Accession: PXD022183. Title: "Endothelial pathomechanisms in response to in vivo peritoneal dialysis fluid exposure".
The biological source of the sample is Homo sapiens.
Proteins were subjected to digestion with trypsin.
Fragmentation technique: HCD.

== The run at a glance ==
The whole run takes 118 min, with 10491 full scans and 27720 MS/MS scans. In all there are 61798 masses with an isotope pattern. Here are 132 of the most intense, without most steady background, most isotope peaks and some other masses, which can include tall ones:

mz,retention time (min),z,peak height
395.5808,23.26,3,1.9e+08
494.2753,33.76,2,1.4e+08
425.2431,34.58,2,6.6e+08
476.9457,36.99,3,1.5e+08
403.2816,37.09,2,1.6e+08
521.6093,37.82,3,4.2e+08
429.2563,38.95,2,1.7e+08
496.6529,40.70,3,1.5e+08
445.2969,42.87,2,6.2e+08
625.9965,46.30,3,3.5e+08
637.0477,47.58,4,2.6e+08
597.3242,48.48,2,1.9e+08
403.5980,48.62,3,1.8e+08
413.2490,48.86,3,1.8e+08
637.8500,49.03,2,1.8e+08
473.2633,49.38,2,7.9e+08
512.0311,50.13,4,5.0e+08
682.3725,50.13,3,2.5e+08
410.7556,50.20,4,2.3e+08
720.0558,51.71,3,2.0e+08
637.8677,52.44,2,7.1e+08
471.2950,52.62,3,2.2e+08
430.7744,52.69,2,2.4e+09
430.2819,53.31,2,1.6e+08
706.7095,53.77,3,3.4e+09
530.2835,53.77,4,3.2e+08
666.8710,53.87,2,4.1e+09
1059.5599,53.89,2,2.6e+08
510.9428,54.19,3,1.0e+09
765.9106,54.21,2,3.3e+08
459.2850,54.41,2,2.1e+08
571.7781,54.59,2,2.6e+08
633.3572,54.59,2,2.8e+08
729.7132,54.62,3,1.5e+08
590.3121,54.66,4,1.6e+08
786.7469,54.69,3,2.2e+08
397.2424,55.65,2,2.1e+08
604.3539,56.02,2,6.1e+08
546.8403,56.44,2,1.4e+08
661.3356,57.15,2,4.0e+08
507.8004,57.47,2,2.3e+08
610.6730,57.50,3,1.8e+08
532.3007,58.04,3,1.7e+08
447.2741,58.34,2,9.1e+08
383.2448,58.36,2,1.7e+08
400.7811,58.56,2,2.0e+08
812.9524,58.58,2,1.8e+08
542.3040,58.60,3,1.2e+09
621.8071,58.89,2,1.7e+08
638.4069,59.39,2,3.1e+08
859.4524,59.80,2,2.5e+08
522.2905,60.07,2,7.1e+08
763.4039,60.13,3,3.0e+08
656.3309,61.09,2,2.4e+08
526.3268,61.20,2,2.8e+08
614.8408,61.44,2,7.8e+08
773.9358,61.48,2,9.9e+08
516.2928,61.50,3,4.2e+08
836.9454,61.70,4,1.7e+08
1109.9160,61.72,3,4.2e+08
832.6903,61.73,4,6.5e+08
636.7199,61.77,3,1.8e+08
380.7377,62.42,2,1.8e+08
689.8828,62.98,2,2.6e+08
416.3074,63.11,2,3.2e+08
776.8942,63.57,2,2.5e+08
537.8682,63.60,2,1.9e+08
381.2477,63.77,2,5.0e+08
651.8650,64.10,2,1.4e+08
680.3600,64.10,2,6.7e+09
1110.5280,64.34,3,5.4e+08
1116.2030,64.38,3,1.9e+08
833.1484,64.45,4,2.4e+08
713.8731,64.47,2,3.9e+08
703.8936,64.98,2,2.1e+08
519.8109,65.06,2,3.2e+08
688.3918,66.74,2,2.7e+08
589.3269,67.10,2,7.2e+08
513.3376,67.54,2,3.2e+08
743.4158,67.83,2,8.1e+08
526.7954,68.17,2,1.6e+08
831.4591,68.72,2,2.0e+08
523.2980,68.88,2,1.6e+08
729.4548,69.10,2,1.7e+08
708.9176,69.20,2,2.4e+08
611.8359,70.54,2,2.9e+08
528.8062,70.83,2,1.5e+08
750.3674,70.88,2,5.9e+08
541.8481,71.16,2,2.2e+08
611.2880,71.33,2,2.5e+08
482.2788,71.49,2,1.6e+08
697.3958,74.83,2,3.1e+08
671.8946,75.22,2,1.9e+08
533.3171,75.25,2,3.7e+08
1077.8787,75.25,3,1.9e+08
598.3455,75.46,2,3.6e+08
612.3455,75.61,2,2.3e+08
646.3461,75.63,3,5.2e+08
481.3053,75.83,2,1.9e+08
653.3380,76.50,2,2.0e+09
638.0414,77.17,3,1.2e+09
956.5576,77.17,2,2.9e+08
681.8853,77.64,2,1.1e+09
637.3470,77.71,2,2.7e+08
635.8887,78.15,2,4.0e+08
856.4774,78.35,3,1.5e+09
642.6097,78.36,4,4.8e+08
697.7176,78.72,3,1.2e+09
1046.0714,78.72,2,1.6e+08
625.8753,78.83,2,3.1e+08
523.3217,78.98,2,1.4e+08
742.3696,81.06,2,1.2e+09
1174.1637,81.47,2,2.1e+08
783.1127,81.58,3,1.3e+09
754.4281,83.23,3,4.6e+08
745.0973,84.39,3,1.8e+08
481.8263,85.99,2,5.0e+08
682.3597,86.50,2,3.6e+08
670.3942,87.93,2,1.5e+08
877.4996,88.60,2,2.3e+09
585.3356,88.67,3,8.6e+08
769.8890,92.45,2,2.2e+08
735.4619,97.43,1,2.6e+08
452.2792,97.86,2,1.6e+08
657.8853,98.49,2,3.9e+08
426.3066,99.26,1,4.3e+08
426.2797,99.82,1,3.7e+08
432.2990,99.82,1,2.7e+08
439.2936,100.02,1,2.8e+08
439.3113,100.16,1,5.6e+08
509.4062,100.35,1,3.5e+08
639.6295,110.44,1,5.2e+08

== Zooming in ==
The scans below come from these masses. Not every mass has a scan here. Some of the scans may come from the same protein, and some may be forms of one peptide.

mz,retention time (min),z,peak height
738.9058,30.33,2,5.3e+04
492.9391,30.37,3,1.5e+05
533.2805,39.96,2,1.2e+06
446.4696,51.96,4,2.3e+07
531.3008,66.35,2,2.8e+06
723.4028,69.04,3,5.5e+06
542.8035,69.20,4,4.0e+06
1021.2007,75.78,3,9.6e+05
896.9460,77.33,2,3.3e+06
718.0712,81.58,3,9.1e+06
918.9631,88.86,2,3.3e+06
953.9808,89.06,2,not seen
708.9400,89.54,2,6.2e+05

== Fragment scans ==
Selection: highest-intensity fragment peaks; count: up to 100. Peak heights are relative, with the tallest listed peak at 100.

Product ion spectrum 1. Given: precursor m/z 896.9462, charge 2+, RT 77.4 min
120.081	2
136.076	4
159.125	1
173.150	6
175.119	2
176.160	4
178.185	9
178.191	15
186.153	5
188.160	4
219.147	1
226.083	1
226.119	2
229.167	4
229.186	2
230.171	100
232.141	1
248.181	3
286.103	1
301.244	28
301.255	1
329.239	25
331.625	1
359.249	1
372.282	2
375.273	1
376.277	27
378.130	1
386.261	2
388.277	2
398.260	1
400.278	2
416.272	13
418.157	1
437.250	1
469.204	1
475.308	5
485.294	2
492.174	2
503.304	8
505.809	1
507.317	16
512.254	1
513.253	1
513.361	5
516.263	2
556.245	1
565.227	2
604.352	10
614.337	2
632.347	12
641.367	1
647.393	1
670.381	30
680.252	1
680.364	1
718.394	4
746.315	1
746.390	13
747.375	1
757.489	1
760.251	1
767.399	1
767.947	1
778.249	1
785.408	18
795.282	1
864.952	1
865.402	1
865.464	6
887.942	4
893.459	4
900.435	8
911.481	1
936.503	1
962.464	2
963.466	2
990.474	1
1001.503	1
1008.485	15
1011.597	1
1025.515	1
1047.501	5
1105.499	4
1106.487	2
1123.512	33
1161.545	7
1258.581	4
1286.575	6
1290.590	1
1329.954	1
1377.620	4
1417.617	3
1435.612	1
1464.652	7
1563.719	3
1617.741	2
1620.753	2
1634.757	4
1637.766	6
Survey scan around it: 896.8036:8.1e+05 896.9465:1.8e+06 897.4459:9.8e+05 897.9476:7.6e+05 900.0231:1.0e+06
Suggested sequence: [+229.1629]-VSSENFDDYMK[+229.1629]
Certainty: 99%
From: Fatty acid-binding protein, adipocyte (FABP4, P15090) (or a close relative)
Annotation: 120.081 imm. F | 136.076 imm. Y | 230.171 whole tag | 301.244 a1 | 329.239 b1 | 359.249 y1-17 | 376.277 y1 | 378.130 FDD internal | 388.277 a2 | 398.260 b2-18 | 416.272 b2 | 418.157 SSEN internal | 475.308 a3 | 485.294 b3-18 | 492.174 NFDD internal | 503.304 b3 | 507.317 y2 | 604.352 a4 | 614.337 b4-18 | 632.347 b4 | 670.381 y3 | 718.394 a5 | 746.390 b5 | 767.399 y4-18 | 785.408 y4 | 865.464 a6 | 887.942 prec-18^2 | 893.459 b6 | 900.435 y5 | 990.474 b7-18 | 1008.485 b7 | 1047.501 y6 | 1105.499 b8-18 | 1106.487 b8-17 | 1123.512 b8 | 1161.545 y7 | 1258.581 a9 | 1286.575 b9 | 1290.590 y8 | 1377.620 y9 | 1417.617 b10 | 1464.652 y10

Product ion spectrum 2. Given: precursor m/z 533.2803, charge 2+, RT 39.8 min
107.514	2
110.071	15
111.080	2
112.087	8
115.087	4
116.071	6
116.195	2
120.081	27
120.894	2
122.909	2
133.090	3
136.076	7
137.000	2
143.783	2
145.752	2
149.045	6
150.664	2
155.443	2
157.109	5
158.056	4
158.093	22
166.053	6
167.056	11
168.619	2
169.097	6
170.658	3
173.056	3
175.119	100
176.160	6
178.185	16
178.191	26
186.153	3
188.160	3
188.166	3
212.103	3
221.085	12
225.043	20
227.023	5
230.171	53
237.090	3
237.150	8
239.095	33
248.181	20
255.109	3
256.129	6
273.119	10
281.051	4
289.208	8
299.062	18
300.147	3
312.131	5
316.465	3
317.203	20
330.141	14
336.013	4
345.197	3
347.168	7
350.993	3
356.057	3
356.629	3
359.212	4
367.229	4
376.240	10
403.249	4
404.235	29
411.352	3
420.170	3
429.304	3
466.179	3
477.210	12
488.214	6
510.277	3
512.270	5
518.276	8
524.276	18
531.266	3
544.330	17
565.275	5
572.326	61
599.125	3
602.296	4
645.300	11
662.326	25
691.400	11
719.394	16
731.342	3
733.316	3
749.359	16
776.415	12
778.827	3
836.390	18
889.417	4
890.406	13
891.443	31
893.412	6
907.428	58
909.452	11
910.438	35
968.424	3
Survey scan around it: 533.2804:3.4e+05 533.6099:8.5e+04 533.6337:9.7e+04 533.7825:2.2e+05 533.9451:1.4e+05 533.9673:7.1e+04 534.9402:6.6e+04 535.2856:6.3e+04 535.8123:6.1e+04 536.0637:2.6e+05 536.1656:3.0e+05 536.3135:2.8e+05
Suggested sequence: [+229.1629]-SSPAFGDR
Certainty: 99%
From: Delta-aminolevulinic acid dehydratase (ALAD, P13716)
Annotation: 112.087 imm. R-17 | 120.081 imm. F | 157.109 y1-18 | 158.093 y1-17 | 169.097 PA internal | 173.056 GD internal | 175.119 y1 | 230.171 whole tag | 256.129 SPA internal | 273.119 y2-17 | 289.208 a1 | 317.203 b1 | 330.141 y3-17 | 347.168 y3 | 376.240 a2 | 404.235 b2 | 477.210 y4-17 | 488.214 PAFGD internal | 524.276 prec-18^2 | 544.330 a4 | 565.275 y5 | 572.326 b4 | 645.300 y6-17 | 662.326 y6 | 691.400 a5 | 719.394 b5 | 731.342 y7-18 | 749.359 y7 | 776.415 b6 | 891.443 b7

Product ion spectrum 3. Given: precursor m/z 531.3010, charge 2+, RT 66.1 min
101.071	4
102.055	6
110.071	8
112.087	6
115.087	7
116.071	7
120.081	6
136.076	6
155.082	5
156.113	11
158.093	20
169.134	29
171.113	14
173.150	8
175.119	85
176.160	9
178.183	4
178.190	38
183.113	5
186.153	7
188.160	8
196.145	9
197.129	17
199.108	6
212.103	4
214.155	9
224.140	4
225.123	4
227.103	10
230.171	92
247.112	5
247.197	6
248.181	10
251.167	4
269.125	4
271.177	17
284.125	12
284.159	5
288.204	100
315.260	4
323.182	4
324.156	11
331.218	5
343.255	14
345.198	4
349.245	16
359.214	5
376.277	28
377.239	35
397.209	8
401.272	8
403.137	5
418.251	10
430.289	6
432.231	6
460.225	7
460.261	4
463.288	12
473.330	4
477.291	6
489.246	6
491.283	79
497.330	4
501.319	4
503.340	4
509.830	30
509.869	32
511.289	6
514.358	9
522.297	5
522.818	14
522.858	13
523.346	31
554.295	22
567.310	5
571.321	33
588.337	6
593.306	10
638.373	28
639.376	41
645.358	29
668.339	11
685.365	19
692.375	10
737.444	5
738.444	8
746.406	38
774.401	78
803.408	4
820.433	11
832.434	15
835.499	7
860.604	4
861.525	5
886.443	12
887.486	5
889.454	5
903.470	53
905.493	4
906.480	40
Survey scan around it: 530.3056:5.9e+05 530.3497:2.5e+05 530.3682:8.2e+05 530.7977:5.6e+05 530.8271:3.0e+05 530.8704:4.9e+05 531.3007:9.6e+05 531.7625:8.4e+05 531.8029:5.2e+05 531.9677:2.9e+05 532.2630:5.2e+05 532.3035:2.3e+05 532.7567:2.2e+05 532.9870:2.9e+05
Suggested sequence: [+229.1629]-FNPGELR
Certainty: 98%
From: Transcription elongation regulator 1 (TCERG1, O14776)
Annotation: 102.055 imm. E | 112.087 imm. R-17 | 120.081 imm. F | 158.093 y1-17 | 175.119 y1 | 230.171 whole tag | 269.125 NPG internal | 271.177 y2-17 | 284.125 PGE internal | 288.204 y2 | 349.245 a1 | 377.239 b1 | 397.209 PGEL internal | 463.288 a2 | 491.283 b2 | 522.297 prec-18^2 | 554.295 y5-17 | 571.321 y5 | 588.337 b3 | 645.358 b4 | 668.339 y6-17 | 685.365 y6 | 746.406 a5 | 774.401 b5 | 887.486 b6

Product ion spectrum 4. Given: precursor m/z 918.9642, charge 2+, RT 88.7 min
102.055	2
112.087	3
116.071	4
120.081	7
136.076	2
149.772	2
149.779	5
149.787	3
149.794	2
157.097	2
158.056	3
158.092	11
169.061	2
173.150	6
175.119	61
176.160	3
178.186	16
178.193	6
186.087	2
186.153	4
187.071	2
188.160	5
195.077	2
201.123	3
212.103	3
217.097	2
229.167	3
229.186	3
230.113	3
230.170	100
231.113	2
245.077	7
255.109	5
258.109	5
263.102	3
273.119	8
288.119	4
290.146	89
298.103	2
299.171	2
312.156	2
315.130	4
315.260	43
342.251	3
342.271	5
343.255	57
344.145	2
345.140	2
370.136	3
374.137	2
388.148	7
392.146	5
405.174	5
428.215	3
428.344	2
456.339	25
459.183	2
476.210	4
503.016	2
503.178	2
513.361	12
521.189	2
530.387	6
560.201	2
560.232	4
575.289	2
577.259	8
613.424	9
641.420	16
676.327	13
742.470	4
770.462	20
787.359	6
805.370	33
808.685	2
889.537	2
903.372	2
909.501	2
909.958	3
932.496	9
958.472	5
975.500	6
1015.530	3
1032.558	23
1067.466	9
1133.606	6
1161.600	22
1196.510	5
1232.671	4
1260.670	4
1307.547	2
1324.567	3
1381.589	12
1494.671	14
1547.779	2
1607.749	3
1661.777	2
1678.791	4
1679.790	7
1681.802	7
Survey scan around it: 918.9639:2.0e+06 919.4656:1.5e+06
Suggested sequence: [+229.1629]-ILGQEFDEVTADDR
Certainty: 99%
From: Fatty acid-binding protein, adipocyte (FABP4, P15090)
Annotation: 102.055 imm. E | 112.087 imm. R-17 | 120.081 imm. F | 158.092 y1-17 | 175.119 y1 | 186.087 GQ internal | 187.071 AD internal | 201.123 VT internal | 230.113 QE-28 internal | 230.170 whole tag | 245.077 DE internal | 258.109 QE internal | 263.102 FD internal | 273.119 y2-17 | 288.119 TAD internal | 290.146 y2 | 299.171 LGQ internal | 315.130 GQE internal | 315.260 a1 | 343.255 b1 | 344.145 DEV internal | 374.137 EFD-18 internal | 388.148 y3-17 | 392.146 EFD internal | 405.174 y3 | 428.215 LGQE internal | 428.344 a2 | 456.339 b2 | 459.183 y4-17 | 476.210 y4 | 513.361 b3 | 521.189 EFDE internal | 560.232 y5-17 | 577.259 y5 | 613.424 a4 | 641.420 b4 | 676.327 y6 | 742.470 a5 | 770.462 b5 | 787.359 y7-18 | 805.370 y7 | 903.372 y8-17 | 909.958 prec-18^2 | 1015.530 b7-17 | 1032.558 b7 | 1067.466 y9 | 1133.606 a8 | 1161.600 b8 | 1196.510 y10 | 1232.671 a9 | 1260.670 b9 | 1307.547 y11-17 | 1324.567 y11 | 1381.589 y12 | 1494.671 y13 | 1547.779 b12

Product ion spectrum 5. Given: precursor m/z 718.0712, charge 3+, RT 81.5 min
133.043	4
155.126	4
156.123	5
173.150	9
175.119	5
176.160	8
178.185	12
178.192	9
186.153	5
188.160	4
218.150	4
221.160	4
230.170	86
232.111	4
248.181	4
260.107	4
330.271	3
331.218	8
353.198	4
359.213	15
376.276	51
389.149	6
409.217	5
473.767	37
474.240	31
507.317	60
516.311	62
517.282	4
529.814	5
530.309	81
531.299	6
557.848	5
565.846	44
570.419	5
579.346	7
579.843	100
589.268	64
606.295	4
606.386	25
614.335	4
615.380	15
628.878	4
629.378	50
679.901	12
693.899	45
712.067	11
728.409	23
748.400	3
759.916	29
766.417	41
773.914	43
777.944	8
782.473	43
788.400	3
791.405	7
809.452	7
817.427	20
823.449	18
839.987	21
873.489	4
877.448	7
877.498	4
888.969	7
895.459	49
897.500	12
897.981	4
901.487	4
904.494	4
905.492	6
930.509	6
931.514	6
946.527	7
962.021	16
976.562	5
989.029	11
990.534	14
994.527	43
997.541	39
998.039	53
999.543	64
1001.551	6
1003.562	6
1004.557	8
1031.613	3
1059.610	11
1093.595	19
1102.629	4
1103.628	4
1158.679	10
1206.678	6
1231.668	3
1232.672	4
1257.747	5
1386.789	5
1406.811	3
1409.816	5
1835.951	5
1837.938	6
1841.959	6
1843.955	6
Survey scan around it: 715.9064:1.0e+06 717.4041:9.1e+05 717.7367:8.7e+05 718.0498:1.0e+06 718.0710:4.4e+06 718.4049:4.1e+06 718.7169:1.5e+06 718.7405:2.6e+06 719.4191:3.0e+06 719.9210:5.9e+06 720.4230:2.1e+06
Suggested sequence: [+229.1629]-EDDK[+229.1629]LVVEC[+57.0215]VMK[+229.1629]
Certainty: 99%
From: Fatty acid-binding protein, adipocyte (FABP4, P15090)
Annotation: 133.043 imm. C(cam) | 230.170 whole tag | 232.111 C[+57.0215]V-28 internal | 260.107 C[+57.0215]V internal | 331.218 a1 | 359.213 b1 | 376.276 y1 | 389.149 VEC[+57.0215] internal | 473.767 b4^2 | 474.240 b2 | 507.317 y2 | 530.309 b5^2 | 570.419 K[+229.1629]LV internal | 579.843 b6^2 | 589.268 b3 | 606.386 y3 | 629.378 b7^2 | 693.899 b8^2 | 712.067 prec-18^3 | 766.417 y4 | 773.914 b9^2 | 782.473 y9^2 | 823.449 b10^2 | 839.987 y10^2 | 877.448 y5-18 | 888.969 b11^2 | 895.459 y5 | 897.500 y11^2 | 946.527 b4 | 994.527 y6 | 1031.613 a5 | 1059.610 b5 | 1093.595 y7 | 1158.679 b6 | 1206.678 y8 | 1257.747 b7 | 1386.789 b8

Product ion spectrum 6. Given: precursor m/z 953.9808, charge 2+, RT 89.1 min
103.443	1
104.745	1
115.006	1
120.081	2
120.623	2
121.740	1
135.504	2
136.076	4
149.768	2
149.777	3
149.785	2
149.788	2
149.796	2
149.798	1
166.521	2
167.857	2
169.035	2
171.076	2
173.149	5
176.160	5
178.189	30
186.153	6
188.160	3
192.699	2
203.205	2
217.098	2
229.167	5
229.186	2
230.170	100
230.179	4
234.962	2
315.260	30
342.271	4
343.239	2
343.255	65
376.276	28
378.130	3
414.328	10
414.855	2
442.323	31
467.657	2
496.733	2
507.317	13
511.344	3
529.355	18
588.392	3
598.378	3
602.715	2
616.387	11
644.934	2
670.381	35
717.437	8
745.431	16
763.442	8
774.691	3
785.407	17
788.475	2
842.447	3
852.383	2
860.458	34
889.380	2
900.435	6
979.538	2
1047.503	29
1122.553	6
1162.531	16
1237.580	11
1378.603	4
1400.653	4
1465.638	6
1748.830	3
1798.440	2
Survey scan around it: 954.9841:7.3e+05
Relative to scan 1, this peptide measures about 114.07 Da heavier. The peaks in common include that scan's y1, y2, y3, y4, y5 and y6. Shifted by that mass: scan 1's b5 to 860.458 (b6 here), b7 to 1122.553 (b8 here), b8 to 1237.580 (b9 here), b9 to 1400.653 (b10 here).
Suggested sequence: [+229.1629]-LVSSEN[+0.9840]FDDYMK[+229.1629]
Certainty: 99%
From: Fatty acid-binding protein, adipocyte (FABP4, P15090) (or a close relative)
Annotation: 120.081 imm. F | 136.076 imm. Y | 230.170 whole tag | 315.260 a1 | 343.255 b1 | 376.276 y1 | 378.130 N[+0.9840]FD internal | 414.328 a2 | 442.323 b2 | 507.317 y2 | 511.344 b3-18 | 529.355 b3 | 588.392 a4 | 598.378 b4-18 | 616.387 b4 | 670.381 y3 | 717.437 a5 | 745.431 b5 | 785.407 y4 | 842.447 b6-18 | 860.458 b6 | 900.435 y5 | 1047.503 y6 | 1122.553 b8 | 1162.531 y7 | 1237.580 b9 | 1378.603 y9 | 1400.653 b10 | 1465.638 y10

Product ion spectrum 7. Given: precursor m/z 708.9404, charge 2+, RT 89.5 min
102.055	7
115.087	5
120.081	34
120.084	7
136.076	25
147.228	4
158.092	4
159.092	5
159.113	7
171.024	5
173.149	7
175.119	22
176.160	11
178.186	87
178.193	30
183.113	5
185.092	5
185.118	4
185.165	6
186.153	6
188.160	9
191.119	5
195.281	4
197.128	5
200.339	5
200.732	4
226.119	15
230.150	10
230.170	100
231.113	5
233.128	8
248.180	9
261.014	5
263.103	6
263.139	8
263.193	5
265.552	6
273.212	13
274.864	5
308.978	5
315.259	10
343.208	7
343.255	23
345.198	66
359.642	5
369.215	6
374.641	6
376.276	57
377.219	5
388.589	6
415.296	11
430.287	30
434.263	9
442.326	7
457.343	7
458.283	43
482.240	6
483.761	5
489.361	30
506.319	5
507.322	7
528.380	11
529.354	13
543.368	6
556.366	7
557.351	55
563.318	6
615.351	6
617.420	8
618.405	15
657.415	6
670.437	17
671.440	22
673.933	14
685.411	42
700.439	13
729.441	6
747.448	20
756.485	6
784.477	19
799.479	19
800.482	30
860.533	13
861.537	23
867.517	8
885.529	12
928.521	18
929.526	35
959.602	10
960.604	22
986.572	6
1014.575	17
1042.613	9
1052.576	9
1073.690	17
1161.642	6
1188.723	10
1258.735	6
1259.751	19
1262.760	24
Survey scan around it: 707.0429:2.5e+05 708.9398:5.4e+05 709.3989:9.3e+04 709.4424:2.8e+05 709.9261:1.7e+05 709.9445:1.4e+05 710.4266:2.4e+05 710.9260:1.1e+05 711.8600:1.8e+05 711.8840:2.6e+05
Suggested sequence: [+229.1629]-DIVLEEIK[+229.1629]
Certainty: 99%
From: Molybdenum cofactor biosynthesis protein 1 (MOCS1, Q9NZB8)
Annotation: 102.055 imm. E | 230.170 whole tag | 345.198 b1 | 376.276 y1 | 430.287 a2 | 458.283 b2 | 489.361 y2 | 529.354 a3 | 557.351 b3 | 618.405 y3 | 670.437 b4 | 729.441 y4-18 | 747.448 y4 | 799.479 b5 | 860.533 y5 | 928.521 b6 | 959.602 y6

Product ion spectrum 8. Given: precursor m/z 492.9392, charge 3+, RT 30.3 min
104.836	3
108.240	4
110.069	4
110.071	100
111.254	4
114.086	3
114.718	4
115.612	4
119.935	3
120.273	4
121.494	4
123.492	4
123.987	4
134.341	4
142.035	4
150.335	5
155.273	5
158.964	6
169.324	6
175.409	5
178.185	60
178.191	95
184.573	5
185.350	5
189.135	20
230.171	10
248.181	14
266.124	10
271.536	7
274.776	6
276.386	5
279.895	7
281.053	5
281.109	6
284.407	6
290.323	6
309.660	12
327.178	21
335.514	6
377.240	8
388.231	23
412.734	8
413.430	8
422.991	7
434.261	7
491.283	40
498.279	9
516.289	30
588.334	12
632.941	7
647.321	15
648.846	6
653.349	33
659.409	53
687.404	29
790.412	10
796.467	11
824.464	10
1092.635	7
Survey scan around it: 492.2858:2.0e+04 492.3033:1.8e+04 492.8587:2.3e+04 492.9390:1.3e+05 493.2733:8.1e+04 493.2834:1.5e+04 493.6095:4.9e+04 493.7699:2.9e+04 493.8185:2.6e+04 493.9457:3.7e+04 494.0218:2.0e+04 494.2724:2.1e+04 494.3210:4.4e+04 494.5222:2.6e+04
Suggested sequence: [+229.1629]-FGGPVHHQAQR[+14.0157]
Certainty: 90%
From: ELAV-like protein 1 (ELAVL1, Q15717)
Annotation: 110.071 imm. H | 189.135 y1 | 230.171 whole tag | 266.124 HQ internal | 327.178 y5^2 | 377.240 b1 | 388.231 y3 | 412.734 b6^2 | 434.261 b2 | 491.283 b3 | 498.279 y4-18 | 516.289 y4 | 588.334 b4 | 653.349 y5 | 659.409 a5 | 687.404 b5 | 790.412 y6 | 796.467 a6 | 824.464 b6

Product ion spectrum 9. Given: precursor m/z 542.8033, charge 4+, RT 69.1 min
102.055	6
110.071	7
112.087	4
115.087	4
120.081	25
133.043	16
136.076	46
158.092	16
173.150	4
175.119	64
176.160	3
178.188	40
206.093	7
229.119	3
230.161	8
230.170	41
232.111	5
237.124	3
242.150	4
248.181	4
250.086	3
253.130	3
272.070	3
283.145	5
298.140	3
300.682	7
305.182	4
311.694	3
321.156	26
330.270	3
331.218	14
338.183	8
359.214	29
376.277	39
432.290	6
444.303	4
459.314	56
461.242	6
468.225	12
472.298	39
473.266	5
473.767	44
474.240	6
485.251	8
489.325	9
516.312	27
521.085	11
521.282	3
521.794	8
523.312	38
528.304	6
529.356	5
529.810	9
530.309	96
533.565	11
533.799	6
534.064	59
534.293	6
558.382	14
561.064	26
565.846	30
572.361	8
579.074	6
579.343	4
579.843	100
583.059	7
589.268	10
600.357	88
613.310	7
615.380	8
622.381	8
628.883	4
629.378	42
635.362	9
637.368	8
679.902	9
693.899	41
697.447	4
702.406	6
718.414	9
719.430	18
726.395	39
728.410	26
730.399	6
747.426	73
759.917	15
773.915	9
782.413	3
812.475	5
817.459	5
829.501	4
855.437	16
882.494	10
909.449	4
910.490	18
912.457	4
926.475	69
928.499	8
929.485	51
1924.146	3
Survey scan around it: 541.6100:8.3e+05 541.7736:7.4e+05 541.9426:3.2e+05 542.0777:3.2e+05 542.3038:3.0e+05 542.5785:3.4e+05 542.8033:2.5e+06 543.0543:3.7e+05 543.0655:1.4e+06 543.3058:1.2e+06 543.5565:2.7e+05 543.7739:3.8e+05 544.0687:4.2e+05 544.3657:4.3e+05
Against scan 5, the neutral mass is about 15.99 Da heavier. Shared peaks include that scan's b3, b4^2, b5^2, b6^2, b7^2, b8^2, b9^2 and y1. Moved by the same mass: scan 5's y2 to 523.312, y3 to 622.381, y4 to 782.413.
Suggested sequence: [+229.1629]-EDDK[+229.1629]LVVEC[+57.0215]VM[+15.9949]K[+229.1629]
Certainty: 99%
From: Fatty acid-binding protein, adipocyte (FABP4, P15090)
Annotation: 102.055 imm. E | 133.043 imm. C(cam) | 230.170 whole tag | 311.694 y3^2 | 331.218 a1 | 359.214 b1 | 376.277 y1 | 459.314 y2-64 | 473.767 b4^2 | 474.240 b2 | 521.794 b5-17^2 | 523.312 y2 | 530.309 b5^2 | 558.382 y3-64 | 579.843 b6^2 | 589.268 b3 | 622.381 y3 | 629.378 b7^2 | 693.899 b8^2 | 718.414 y4-64 | 773.915 b9^2 | 782.413 y4

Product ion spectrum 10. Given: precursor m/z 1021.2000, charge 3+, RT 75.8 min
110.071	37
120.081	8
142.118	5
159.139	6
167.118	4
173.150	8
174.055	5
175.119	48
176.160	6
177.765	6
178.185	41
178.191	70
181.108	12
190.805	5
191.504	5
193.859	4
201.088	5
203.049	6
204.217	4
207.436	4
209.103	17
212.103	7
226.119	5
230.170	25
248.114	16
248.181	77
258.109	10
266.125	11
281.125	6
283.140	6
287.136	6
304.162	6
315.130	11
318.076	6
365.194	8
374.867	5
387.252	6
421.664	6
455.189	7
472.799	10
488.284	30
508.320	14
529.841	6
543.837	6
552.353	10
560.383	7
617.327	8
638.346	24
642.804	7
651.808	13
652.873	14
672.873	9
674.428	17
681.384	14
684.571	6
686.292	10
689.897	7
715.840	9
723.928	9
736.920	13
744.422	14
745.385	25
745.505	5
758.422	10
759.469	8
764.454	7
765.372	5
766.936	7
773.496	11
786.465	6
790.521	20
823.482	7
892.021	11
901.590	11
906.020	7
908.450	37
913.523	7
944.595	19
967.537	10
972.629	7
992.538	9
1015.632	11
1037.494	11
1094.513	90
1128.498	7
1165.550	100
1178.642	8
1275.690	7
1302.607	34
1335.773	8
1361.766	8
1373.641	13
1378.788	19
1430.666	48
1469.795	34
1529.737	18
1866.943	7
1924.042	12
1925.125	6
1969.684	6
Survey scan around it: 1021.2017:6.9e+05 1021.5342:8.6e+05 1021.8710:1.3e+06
Suggested sequence: not identified

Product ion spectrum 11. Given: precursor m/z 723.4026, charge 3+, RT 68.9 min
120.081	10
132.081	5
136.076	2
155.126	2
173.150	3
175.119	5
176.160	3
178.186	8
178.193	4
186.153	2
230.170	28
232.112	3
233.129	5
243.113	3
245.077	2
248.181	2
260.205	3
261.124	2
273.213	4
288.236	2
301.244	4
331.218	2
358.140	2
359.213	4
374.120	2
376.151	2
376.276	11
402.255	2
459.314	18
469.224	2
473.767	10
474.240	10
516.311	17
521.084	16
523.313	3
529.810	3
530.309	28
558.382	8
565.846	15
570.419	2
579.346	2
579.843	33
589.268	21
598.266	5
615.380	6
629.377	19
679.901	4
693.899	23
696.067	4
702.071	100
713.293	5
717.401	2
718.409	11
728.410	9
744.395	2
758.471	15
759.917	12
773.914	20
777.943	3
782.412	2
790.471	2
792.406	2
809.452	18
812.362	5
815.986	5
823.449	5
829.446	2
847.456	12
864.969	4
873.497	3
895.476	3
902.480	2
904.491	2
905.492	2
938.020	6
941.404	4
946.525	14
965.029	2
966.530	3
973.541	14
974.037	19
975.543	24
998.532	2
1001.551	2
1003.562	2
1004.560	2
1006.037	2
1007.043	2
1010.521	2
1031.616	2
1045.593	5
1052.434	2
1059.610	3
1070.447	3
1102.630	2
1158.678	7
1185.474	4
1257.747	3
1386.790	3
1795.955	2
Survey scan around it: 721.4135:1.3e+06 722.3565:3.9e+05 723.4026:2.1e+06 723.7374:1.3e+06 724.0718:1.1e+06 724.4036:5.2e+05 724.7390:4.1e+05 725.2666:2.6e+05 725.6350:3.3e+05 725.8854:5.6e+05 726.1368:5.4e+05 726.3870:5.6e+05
The same neutral mass as scan 9, at another charge and at about the same time. Recurring here: scan 9's b5^2, b6^2, b7^2, b8^2, b9^2, y1, y2 and y4.
Suggested sequence: [+229.1629]-EDDK[+229.1629]LVVEC[+57.0215]VM[+15.9949]K[+229.1629]
Certainty: 99%
From: Fatty acid-binding protein, adipocyte (FABP4, P15090)
Annotation: 230.170 whole tag | 331.218 a1 | 359.213 b1 | 376.276 y1 | 459.314 y2-64 | 473.767 b4^2 | 474.240 b2 | 523.313 y2 | 530.309 b5^2 | 558.382 y3-64 | 570.419 K[+229.1629]LV internal | 579.843 b6^2 | 589.268 b3 | 629.377 b7^2 | 693.899 b8^2 | 702.071 prec-64^3 | 717.401 prec-18^3 | 718.409 y4-64 | 758.471 y9-64^2 | 773.914 b9^2 | 782.412 y4 | 790.471 y9^2 | 823.449 b10^2 | 847.456 y5-64 | 873.497 y11-64^2 | 905.492 y11^2 | 946.525 b4 | 1010.521 y6 | 1031.616 a5 | 1045.593 y7-64 | 1059.610 b5 | 1158.678 b6 | 1257.747 b7 | 1386.790 b8

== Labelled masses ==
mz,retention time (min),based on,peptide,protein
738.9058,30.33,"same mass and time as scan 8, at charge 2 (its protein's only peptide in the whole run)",[+229.1629]-FGGPVHHQAQR[+14.0157],ELAVL1 (rests on one peptide)
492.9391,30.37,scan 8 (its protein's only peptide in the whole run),[+229.1629]-FGGPVHHQAQR[+14.0157],ELAVL1 (rests on one peptide)
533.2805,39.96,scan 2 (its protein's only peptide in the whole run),[+229.1629]-SSPAFGDR,ALAD (rests on one peptide)
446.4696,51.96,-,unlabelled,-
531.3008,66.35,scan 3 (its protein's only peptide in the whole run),[+229.1629]-FNPGELR,TCERG1 (rests on one peptide)
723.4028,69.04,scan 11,[+229.1629]-EDDK[+229.1629]LVVEC[+57.0215]VM[+15.9949]K[+229.1629],FABP4
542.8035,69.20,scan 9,[+229.1629]-EDDK[+229.1629]LVVEC[+57.0215]VM[+15.9949]K[+229.1629],FABP4
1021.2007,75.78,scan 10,unlabelled,-
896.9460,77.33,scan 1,[+229.1629]-VSSENFDDYMK[+229.1629],FABP4 (or a close relative)
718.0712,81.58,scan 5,[+229.1629]-EDDK[+229.1629]LVVEC[+57.0215]VMK[+229.1629],FABP4
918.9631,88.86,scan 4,[+229.1629]-ILGQEFDEVTADDR,FABP4
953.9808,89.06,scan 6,[+229.1629]-LVSSEN[+0.9840]FDDYMK[+229.1629],FABP4 (or a close relative)
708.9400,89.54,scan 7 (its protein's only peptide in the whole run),[+229.1629]-DIVLEEIK[+229.1629],MOCS1 (rests on one peptide)

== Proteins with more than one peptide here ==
- Scans 1, 4, 5, 6, 9 and 11: 4 peptides of Fatty acid-binding protein, adipocyte (FABP4, P15090). These scans cover residues 11-22, 66-79 and 110-121 of its 132 residues. 2 of the peptides could also come from a close relative.